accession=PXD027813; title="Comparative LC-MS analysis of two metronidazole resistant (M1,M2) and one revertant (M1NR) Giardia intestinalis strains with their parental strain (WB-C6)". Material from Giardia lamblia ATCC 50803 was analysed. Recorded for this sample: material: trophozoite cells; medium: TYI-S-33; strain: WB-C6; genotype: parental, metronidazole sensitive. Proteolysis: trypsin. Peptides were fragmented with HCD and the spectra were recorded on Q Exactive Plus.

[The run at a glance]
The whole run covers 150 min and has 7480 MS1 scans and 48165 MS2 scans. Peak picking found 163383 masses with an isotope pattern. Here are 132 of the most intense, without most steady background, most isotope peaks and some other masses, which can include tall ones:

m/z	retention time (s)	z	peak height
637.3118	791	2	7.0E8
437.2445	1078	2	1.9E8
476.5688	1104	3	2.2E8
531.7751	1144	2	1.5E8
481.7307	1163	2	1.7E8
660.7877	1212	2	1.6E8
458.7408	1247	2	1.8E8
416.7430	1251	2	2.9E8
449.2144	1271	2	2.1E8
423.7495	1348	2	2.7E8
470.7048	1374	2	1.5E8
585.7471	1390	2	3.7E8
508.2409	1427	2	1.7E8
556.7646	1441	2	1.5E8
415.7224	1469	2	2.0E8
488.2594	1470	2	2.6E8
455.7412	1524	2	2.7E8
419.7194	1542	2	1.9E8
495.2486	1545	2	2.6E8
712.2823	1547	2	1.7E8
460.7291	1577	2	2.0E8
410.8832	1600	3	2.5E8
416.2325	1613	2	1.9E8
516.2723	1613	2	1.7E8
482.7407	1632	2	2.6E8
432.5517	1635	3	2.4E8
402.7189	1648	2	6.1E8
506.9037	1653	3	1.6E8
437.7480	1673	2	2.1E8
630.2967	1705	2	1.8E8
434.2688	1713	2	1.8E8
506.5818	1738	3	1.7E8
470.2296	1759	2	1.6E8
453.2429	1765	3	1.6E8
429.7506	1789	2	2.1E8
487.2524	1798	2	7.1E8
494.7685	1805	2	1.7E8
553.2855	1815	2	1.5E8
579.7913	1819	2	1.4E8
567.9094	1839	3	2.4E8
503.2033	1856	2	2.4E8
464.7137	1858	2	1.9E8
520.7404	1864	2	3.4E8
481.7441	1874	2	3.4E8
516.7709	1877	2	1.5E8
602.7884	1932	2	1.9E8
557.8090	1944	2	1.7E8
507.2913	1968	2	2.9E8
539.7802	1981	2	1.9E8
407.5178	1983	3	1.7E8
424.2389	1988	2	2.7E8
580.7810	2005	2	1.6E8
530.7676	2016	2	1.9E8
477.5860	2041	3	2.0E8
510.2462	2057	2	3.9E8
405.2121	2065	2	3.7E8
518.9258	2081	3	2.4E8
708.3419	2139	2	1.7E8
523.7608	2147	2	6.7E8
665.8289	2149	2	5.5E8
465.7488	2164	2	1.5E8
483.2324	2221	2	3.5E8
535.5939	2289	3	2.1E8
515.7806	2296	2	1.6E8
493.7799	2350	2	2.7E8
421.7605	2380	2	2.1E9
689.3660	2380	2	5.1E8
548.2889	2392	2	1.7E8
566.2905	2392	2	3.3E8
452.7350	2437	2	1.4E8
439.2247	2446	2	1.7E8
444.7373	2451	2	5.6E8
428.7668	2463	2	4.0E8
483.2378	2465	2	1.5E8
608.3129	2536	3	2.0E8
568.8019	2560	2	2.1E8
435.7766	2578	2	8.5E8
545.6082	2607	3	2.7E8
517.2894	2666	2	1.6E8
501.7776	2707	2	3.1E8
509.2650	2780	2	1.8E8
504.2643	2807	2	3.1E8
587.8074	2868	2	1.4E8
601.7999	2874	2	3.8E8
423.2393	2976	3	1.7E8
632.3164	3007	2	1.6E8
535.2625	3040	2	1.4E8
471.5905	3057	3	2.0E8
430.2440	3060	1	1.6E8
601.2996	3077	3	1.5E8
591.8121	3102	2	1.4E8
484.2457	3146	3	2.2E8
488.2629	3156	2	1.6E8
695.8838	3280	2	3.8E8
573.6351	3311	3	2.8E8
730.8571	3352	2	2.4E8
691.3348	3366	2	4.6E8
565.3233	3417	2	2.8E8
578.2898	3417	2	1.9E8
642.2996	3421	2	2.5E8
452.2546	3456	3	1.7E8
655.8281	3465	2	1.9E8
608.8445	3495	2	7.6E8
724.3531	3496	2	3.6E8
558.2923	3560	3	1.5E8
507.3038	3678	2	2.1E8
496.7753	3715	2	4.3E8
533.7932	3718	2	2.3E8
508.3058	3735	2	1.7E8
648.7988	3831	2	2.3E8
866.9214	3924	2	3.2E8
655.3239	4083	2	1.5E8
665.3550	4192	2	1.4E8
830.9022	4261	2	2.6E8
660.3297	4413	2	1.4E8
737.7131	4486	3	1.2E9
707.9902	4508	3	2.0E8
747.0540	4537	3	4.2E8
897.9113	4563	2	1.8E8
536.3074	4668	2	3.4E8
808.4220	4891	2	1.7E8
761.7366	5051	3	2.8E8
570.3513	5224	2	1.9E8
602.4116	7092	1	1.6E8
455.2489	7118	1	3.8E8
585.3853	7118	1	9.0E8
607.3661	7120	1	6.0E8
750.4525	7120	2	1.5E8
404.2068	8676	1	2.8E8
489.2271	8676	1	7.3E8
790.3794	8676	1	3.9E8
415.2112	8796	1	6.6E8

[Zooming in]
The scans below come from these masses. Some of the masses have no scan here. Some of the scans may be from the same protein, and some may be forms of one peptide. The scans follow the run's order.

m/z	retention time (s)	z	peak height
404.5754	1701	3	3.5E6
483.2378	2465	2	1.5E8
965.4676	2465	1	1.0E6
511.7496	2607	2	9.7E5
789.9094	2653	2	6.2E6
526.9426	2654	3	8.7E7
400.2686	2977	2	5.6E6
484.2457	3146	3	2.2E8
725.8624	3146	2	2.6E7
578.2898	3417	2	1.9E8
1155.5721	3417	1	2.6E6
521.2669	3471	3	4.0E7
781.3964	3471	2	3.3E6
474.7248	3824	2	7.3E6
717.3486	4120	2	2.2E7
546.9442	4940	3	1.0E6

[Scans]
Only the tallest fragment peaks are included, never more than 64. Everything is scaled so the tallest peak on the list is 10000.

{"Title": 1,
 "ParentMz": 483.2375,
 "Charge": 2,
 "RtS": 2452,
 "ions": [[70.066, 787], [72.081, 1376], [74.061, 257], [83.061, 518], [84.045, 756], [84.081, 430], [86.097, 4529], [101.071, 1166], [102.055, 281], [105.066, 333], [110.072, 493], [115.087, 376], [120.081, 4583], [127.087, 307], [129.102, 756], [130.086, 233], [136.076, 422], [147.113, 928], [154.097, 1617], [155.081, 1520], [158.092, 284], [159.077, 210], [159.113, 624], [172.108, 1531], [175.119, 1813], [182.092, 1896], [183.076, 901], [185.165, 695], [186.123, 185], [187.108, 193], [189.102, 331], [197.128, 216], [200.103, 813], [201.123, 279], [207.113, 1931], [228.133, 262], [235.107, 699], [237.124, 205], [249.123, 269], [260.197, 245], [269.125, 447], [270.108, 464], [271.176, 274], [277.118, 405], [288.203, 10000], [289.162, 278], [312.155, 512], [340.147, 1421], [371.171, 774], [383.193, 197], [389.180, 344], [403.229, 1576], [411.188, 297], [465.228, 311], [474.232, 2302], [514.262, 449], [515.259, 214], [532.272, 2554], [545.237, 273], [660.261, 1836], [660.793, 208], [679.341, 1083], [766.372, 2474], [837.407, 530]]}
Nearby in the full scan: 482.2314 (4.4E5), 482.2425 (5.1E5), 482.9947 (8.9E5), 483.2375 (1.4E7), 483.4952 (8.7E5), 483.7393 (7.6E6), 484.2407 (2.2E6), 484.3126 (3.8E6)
Potential peptides:
1. QASFEDIR	99%
What each peak is: 84.045: immonium E-H2O, 86.097: immonium L/I, 101.071: a1, 102.055: immonium E, 120.081: immonium F, 158.092: y1-NH3, 159.077: internal AS, 172.108: a2, 175.119: y1, 182.092: b2-H2O, 183.076: b2-NH3, 200.103: b2, 207.113: internal SF-CO, 235.107: internal SF, 249.123: internal FE-CO, 269.125: b3-H2O, 270.108: b3-NH3, 271.176: y2-NH3, 277.118: internal FE, 288.203: y2, 403.229: y3, 474.232: parent-H2O++, 514.262: y4-H2O, 532.272: y4, 545.237: b5-H2O, 660.261: b6-H2O, 679.341: y5, 766.372: y6, 837.407: y7

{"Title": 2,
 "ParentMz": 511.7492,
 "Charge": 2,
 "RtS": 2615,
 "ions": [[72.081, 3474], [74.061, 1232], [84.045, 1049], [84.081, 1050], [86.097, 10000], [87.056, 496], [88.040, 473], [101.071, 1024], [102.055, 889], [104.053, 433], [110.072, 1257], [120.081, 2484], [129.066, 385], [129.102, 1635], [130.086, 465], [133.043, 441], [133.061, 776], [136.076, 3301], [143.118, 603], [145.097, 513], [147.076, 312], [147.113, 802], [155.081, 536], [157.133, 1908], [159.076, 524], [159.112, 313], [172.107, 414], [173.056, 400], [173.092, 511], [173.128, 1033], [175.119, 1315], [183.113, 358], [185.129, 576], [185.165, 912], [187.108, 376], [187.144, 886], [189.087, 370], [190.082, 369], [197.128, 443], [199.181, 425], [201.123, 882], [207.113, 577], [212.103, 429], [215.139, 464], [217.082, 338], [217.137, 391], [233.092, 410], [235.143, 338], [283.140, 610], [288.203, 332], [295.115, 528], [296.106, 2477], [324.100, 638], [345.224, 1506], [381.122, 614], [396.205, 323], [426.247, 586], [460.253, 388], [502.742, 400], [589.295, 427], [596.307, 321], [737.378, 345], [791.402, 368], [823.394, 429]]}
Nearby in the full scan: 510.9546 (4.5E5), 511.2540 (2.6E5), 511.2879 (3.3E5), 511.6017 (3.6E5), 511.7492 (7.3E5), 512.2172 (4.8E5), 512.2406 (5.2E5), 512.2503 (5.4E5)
Against scan 1, the neutral mass is about 57.02 Da heavier. Shared peaks include that scan's y1 and y2. Shifted by that mass: that scan's y3 to 460.253, y4 to 589.295, y6 to 823.394.
Potential peptides:
1. QASFED[+57.0215]IR	60%
What each peak is: 84.045: immonium E-H2O, 86.097: immonium L/I, 101.071: a1, 102.055: immonium E, 120.081: immonium F, 172.107: a2, 175.119: y1, 288.203: y2, 460.253: y3, 502.742: parent-H2O++, 589.295: y4, 823.394: y6

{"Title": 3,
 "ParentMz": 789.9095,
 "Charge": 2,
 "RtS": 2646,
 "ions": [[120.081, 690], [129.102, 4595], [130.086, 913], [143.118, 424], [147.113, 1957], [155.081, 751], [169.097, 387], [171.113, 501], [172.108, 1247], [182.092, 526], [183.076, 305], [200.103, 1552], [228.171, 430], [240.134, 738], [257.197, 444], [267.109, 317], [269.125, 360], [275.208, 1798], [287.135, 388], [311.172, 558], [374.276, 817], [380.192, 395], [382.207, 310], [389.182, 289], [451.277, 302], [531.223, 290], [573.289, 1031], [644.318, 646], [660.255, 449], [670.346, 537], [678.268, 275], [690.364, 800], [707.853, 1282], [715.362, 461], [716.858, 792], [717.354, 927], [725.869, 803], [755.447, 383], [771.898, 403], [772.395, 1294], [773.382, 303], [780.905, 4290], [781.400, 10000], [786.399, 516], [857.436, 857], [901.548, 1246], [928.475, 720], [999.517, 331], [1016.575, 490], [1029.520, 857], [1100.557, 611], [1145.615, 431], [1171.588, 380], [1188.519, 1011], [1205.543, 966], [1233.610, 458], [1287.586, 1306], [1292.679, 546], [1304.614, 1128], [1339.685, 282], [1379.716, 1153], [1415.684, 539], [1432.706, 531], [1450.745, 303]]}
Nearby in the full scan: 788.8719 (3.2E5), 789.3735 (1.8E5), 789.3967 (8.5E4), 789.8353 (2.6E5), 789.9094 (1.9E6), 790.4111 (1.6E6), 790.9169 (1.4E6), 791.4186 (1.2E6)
Against scan 1, this peptide measures about 613.34 Da heavier. Recurring here: that scan's b2. Shifted by that mass: scan 1's y2 to 901.548 (y7 here), y3 to 1016.575 (y8 here), y4 to 1145.615 (y9 here), y5 to 1292.679 (y10 here), y6 to 1379.716 (y11 here).
Potential peptides:
1. QASFEDIREEVKK	99%
What each peak is: 120.081: immonium F, 129.102: y1-H2O, 130.086: y1-NH3, 147.113: y1, 172.108: a2, 182.092: b2-H2O, 183.076: b2-NH3, 200.103: b2, 228.171: internal VK, 257.197: y2-H2O, 269.125: b3-H2O, 275.208: y2, 287.135: b3, 374.276: y3, 451.277: y7++, 678.268: b6, 690.364: y11++, 707.853: b12-H2O++, 716.858: b12++, 717.354: b12++ iso1, 780.905: parent-H2O++, 781.400: parent-NH3++, 901.548: y7, 1016.575: y8, 1145.615: y9, 1188.519: b10-NH3, 1205.543: b10, 1287.586: b11-NH3, 1292.679: y10, 1304.614: b11, 1379.716: y11, 1415.684: b12-NH3, 1432.706: b12, 1450.745: y12

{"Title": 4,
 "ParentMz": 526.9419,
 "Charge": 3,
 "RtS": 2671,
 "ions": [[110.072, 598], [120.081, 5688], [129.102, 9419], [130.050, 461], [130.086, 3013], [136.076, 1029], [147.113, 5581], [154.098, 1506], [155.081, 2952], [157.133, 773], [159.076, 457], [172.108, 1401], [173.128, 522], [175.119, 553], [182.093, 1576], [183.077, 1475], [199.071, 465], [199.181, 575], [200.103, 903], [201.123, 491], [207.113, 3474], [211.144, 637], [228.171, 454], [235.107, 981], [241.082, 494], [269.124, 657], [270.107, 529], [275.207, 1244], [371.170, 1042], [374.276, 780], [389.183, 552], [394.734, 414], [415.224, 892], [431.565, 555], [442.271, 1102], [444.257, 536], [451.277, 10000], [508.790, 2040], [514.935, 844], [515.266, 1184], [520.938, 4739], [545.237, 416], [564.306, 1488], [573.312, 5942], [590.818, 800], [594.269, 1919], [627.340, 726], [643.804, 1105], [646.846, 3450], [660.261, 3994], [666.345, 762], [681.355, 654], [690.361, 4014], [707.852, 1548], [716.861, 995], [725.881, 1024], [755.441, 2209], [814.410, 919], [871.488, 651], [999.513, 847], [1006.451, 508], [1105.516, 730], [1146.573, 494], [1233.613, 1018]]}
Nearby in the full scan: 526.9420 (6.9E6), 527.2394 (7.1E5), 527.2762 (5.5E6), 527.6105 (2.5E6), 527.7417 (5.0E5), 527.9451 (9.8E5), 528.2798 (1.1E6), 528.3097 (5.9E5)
Same neutral mass as scan 3, at another charge and at about the same time. The peaks in common include that scan's b2, b12++, y1, y2, y3, y7++ and y11++.
Potential peptides:
1. QASFEDIREEVKK	99%
What each peak is: 120.081: immonium F, 129.102: y1-H2O, 130.086: y1-NH3, 147.113: y1, 159.076: internal AS, 172.108: a2, 182.093: b2-H2O, 183.077: b2-NH3, 200.103: b2, 207.113: internal SF-CO, 228.171: internal VK, 235.107: internal SF, 269.124: b3-H2O, 270.107: b3-NH3, 275.207: y2, 374.276: y3, 394.734: y6++, 431.565: y10+++, 442.271: y7-H2O++, 451.277: y7++, 508.790: y8++, 520.938: parent-H2O+++, 545.237: b5-H2O, 564.306: y9-H2O++, 573.312: y9++, 594.269: b10-H2O++, 643.804: b11-H2O++, 646.846: y10++, 660.261: b6-H2O, 681.355: y11-H2O++, 690.361: y11++, 707.852: b12-H2O++, 716.861: b12++, 725.881: y12++

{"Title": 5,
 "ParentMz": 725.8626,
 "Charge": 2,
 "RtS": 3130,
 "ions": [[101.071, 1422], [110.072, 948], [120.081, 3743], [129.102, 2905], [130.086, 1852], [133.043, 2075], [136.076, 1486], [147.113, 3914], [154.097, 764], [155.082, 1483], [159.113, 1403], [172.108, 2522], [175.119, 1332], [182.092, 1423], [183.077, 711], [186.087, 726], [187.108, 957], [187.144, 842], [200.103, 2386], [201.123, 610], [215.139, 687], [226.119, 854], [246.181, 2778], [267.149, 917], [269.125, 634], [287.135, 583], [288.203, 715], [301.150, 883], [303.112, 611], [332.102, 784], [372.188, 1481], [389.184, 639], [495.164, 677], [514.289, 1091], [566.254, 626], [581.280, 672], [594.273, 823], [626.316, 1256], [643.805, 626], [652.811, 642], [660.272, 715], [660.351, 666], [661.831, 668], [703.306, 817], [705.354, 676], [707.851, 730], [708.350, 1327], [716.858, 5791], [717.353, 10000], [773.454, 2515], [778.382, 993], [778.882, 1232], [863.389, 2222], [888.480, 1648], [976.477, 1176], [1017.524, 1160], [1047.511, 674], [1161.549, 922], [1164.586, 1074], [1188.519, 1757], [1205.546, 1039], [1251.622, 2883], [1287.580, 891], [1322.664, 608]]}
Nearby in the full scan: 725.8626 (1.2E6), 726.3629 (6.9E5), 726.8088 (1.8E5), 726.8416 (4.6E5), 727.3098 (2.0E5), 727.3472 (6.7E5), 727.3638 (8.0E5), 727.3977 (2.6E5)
Compared with scan 4, the neutral mass is about 128.09 Da lighter. Shared peaks include that scan's b2 and y1. Shifted by that mass, divided by the ion's charge: that scan's b12++ to 652.811 (b11++ here), y3 to 246.181 (y2 here), y11++ to 626.316 (y10++ here), y12++ to 661.831 (y11++ here).
Potential peptides:
1. QASFEDIREEVK	99%
What each peak is: 101.071: a1, 120.081: immonium F, 129.102: y1-H2O, 130.086: y1-NH3, 147.113: y1, 172.108: a2, 182.092: b2-H2O, 183.077: b2-NH3, 200.103: b2, 246.181: y2, 269.125: b3-H2O, 287.135: b3, 594.273: b10-H2O++, 626.316: y10++, 643.805: b11-H2O++, 652.811: b11++, 661.831: y11++, 716.858: parent-H2O++, 717.353: parent-NH3++, 773.454: y6, 888.480: y7, 1017.524: y8, 1164.586: y9, 1188.519: b10-NH3, 1205.546: b10, 1251.622: y10, 1287.580: b11-NH3, 1322.664: y11

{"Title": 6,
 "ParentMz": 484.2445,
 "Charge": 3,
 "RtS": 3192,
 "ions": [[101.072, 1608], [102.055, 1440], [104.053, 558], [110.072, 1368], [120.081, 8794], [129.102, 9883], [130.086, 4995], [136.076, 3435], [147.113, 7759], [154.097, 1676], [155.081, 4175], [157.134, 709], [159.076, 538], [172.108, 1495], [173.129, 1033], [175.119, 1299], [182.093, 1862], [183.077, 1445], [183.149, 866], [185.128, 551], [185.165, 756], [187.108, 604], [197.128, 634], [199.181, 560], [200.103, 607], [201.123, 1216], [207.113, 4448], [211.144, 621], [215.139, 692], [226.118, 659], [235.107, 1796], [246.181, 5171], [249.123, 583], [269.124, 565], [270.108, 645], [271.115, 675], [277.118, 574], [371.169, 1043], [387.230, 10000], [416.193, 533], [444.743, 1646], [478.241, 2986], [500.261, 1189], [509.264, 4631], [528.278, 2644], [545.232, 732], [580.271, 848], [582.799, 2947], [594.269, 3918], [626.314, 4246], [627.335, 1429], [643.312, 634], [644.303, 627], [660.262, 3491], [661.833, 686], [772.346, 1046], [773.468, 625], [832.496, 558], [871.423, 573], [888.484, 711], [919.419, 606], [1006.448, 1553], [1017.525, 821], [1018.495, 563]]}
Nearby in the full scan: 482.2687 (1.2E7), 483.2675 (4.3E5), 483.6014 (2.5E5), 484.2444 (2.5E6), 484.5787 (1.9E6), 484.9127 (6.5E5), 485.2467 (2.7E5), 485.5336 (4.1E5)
Same neutral mass as scan 5, at another charge. Shared peaks include that scan's b2, y1, y2, y7, y8, y10++ and y11++.
Potential peptides:
1. QASFEDIREEVK	99%
What each peak is: 101.072: a1, 102.055: immonium E, 120.081: immonium F, 129.102: y1-H2O, 130.086: y1-NH3, 147.113: y1, 159.076: internal AS, 172.108: a2, 182.093: b2-H2O, 183.077: b2-NH3, 200.103: b2, 207.113: internal SF-CO, 235.107: internal SF, 246.181: y2, 249.123: internal FE-CO, 269.124: b3-H2O, 270.108: b3-NH3, 277.118: internal FE, 387.230: y6++, 416.193: b4-H2O, 444.743: y7++, 478.241: parent-H2O+++, 500.261: y8-H2O++, 509.264: y8++, 528.278: internal IREE, 545.232: b5-H2O, 582.799: y9++, 594.269: b10-H2O++, 626.314: y10++, 644.303: b11-NH3++, 660.262: b6-H2O, 661.833: y11++, 888.484: y7, 1017.525: y8

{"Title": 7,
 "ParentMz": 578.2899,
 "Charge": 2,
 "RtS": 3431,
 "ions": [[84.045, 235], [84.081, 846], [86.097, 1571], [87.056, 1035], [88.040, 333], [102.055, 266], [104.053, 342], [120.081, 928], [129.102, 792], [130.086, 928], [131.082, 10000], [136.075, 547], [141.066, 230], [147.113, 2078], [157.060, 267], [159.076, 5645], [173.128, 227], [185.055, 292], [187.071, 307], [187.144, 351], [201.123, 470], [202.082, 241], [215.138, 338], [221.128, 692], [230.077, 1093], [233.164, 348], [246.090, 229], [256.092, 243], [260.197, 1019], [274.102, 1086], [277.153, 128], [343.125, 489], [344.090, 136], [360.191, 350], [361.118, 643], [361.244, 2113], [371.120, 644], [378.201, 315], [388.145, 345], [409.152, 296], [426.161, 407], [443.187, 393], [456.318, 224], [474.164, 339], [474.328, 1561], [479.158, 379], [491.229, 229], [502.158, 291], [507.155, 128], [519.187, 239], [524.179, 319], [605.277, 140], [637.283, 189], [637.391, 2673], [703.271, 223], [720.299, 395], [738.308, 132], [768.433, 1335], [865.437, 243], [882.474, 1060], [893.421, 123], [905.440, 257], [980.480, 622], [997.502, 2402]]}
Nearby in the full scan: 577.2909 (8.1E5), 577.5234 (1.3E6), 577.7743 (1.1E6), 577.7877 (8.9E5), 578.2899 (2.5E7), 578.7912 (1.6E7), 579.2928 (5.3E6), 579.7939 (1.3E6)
Potential peptides:
1. SADNMYLTIK	99%
What each peak is: 84.081: immonium K-NH3, 86.097: immonium L/I, 87.056: immonium N, 88.040: immonium D, 104.053: immonium M, 129.102: y1-H2O, 130.086: y1-NH3, 131.082: a2, 136.075: immonium Y, 141.066: b2-H2O, 147.113: y1, 159.076: b2, 187.071: internal AD, 187.144: internal LT-CO, 202.082: internal DN-CO, 215.138: internal LT, 230.077: internal DN, 246.090: internal NM, 256.092: b3-H2O, 260.197: y2, 274.102: b3, 277.153: internal YL, 360.191: internal YLT-H2O, 361.118: internal DNM, 361.244: y3, 371.120: b4-NH3, 378.201: internal YLT, 388.145: b4, 409.152: internal NMY, 456.318: y4-H2O, 474.328: y4, 502.158: b5-NH3, 519.187: b5, 524.179: internal DNMY, 637.391: y5, 768.433: y6, 882.474: y7, 980.480: y8-NH3, 997.502: y8

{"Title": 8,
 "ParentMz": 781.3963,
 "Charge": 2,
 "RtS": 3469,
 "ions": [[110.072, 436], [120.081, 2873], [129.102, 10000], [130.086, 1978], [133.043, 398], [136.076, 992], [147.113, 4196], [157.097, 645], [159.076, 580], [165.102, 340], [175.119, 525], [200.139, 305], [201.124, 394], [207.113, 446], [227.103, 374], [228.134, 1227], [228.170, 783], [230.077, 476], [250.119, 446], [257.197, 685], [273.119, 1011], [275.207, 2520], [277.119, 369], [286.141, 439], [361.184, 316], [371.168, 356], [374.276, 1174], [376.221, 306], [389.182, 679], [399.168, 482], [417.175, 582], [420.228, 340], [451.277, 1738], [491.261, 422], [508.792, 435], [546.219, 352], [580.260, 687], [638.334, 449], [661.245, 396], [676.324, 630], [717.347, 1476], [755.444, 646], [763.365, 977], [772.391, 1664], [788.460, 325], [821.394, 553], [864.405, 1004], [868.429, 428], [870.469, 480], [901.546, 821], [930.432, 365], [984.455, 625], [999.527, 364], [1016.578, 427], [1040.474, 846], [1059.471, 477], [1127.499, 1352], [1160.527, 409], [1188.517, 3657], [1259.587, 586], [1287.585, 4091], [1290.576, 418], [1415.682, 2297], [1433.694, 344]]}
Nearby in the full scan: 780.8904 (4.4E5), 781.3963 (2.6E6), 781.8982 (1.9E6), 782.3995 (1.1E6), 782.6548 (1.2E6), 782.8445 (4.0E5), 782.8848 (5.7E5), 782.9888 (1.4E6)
Against scan 4, the neutral mass is about 17.03 Da lighter. The peaks in common include scan 4's y1, y2, y3, y7++ and y8++.
Potential peptides:
1. [-17.0265]-QASFEDIREEVKK	99%
What each peak is: 120.081: immonium F, 129.102: y1-H2O, 130.086: y1-NH3, 147.113: y1, 159.076: internal AS, 228.170: internal VK, 257.197: y2-H2O, 275.207: y2, 277.119: internal FE, 374.276: y3, 389.182: a4, 399.168: b4-H2O, 417.175: b4, 451.277: y7++, 508.792: y8++, 546.219: b5, 638.334: y10-NH3++, 661.245: b6, 772.391: parent-H2O++, 788.460: y6, 901.546: y7, 930.432: b8, 1016.578: y8, 1059.471: b9, 1160.527: a10, 1188.517: b10, 1259.587: a11, 1287.585: b11, 1415.682: b12

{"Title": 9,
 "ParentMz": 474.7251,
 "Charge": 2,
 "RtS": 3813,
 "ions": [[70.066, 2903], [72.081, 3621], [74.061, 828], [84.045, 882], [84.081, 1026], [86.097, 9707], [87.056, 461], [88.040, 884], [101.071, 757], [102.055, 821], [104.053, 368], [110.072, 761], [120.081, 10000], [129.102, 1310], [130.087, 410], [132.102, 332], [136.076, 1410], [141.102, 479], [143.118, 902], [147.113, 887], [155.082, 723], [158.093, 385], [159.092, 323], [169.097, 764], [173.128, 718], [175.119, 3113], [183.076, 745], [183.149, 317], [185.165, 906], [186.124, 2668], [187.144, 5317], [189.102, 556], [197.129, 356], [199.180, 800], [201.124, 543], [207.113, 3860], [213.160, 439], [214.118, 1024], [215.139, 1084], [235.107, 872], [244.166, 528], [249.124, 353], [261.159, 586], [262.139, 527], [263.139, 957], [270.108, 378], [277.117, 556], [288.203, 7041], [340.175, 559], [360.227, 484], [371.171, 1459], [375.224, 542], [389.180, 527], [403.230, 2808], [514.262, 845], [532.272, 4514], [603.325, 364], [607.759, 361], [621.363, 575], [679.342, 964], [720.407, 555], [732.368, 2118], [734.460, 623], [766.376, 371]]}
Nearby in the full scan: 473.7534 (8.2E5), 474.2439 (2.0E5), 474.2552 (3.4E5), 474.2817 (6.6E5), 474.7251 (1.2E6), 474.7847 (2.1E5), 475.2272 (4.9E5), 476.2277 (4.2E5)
Compared with scan 1, the neutral mass is about 17.02 Da lighter. Recurring here: scan 1's y1, y2, y3, y4, y5 and y6. Shifted by that mass: scan 1's b2 to 183.076.
Potential peptides:
1. [-17.0265]-QASFEDIR	99%
What each peak is: 84.045: a1, 86.097: immonium L/I, 88.040: immonium D, 101.071: immonium Q, 102.055: immonium E, 120.081: immonium F, 155.082: a2, 158.093: y1-NH3, 175.119: y1, 183.076: b2, 207.113: internal SF-CO, 235.107: internal SF, 249.124: internal FE-CO, 270.108: b3, 277.117: internal FE, 288.203: y2, 340.175: y5++, 403.230: y3, 514.262: y4-H2O, 532.272: y4, 679.342: y5, 766.376: y6

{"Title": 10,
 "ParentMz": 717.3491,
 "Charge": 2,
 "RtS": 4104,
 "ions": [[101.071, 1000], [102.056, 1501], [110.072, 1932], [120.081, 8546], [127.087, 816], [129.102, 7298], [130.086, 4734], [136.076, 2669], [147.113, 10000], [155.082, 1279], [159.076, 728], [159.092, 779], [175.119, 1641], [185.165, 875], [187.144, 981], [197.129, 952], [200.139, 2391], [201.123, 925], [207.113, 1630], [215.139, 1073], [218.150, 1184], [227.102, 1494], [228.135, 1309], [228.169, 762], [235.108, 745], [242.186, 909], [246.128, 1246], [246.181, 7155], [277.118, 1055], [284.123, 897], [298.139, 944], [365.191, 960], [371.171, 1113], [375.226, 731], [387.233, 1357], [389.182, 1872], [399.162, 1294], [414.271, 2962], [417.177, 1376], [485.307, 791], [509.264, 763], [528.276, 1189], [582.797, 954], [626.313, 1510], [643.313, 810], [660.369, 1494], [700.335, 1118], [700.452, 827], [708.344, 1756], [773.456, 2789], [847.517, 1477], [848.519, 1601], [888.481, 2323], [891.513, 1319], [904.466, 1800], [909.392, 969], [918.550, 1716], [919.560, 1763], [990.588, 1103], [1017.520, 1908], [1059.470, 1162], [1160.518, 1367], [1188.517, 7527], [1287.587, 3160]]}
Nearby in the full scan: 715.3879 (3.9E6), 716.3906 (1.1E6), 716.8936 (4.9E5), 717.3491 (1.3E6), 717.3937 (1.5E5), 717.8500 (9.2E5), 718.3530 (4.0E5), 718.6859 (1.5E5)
Relative to scan 5, the neutral mass is about 17.03 Da lighter. Recurring here: that scan's y1, y2, y6, y7, y8 and y10++. Shifted by that mass: that scan's b10 to 1188.517.
Potential peptides:
1. [-17.0265]-QASFEDIREEVK	99%
What each peak is: 101.071: immonium Q, 102.056: immonium E, 120.081: immonium F, 129.102: y1-H2O, 130.086: y1-NH3, 147.113: y1, 155.082: a2, 159.076: internal AS, 207.113: internal SF-CO, 228.169: y2-H2O, 235.108: internal SF, 246.181: y2, 277.118: internal FE, 375.226: y3, 387.233: y6++, 389.182: a4, 399.162: b4-H2O, 417.177: b4, 509.264: y8++, 528.276: internal IREE, 582.797: y9++, 626.313: y10++, 660.369: y5, 708.344: parent-H2O++, 773.456: y6, 888.481: y7, 1017.520: y8, 1059.470: b9, 1160.518: a10, 1188.517: b10, 1287.587: b11

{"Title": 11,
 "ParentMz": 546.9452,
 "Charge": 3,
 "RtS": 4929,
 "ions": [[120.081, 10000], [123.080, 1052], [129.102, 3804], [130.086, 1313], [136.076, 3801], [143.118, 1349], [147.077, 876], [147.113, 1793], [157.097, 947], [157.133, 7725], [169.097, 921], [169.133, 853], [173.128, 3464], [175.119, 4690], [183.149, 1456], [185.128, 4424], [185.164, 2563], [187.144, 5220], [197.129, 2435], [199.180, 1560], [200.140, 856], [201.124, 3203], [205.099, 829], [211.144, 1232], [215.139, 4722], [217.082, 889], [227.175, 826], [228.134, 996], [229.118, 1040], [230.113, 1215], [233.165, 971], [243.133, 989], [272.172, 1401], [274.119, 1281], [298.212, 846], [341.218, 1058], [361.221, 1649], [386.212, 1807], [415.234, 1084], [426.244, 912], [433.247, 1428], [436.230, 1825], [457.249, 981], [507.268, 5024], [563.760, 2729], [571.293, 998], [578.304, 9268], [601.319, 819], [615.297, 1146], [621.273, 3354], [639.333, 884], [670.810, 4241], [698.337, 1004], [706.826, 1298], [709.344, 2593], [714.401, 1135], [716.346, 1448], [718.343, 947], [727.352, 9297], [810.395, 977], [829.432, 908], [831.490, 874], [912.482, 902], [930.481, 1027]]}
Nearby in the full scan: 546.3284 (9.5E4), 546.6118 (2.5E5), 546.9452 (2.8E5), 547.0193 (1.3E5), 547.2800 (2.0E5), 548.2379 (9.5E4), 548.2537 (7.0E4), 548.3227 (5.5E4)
Potential peptides:
1. TIKEEIDTMAANFR	99%
What each peak is: 120.081: immonium F, 175.119: y1, 187.144: a2, 197.129: b2-H2O, 215.139: b2, 436.230: y3, 507.268: y4, 578.304: y5, 601.319: b5, 709.344: y6, 714.401: b6, 810.395: y7, 829.432: b7, 930.481: b8

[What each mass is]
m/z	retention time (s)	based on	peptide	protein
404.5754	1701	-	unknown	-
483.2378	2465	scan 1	QASFEDIR	Giardin subunit beta (P15518)
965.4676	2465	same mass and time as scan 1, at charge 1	QASFEDIR	Giardin subunit beta (P15518)
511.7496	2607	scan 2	QASFED[+57.0215]IR (uncertain)	Giardin subunit beta (P15518), if the peptide is right
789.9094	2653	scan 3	QASFEDIREEVKK	Giardin subunit beta (P15518)
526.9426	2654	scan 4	QASFEDIREEVKK	Giardin subunit beta (P15518)
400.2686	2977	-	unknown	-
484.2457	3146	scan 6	QASFEDIREEVK	Giardin subunit beta (P15518)
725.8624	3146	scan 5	QASFEDIREEVK	Giardin subunit beta (P15518)
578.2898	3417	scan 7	SADNMYLTIK	Giardin subunit beta (P15518)
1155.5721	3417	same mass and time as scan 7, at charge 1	SADNMYLTIK	Giardin subunit beta (P15518)
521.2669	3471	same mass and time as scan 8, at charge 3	[-17.0265]-QASFEDIREEVKK	Giardin subunit beta (P15518)
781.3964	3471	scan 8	[-17.0265]-QASFEDIREEVKK	Giardin subunit beta (P15518)
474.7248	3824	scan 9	[-17.0265]-QASFEDIR	Giardin subunit beta (P15518)
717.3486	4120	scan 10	[-17.0265]-QASFEDIREEVK	Giardin subunit beta (P15518)
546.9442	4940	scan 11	TIKEEIDTMAANFR	Giardin subunit beta (P15518)

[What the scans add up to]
- Scans 1, 3, 4, 5, 6, 7, 8, 9, 10 and 11: 5 peptides of Giardin subunit beta (P15518). These scans cover residues 82-115 of its 273 residues. Scan 2 may belong here too.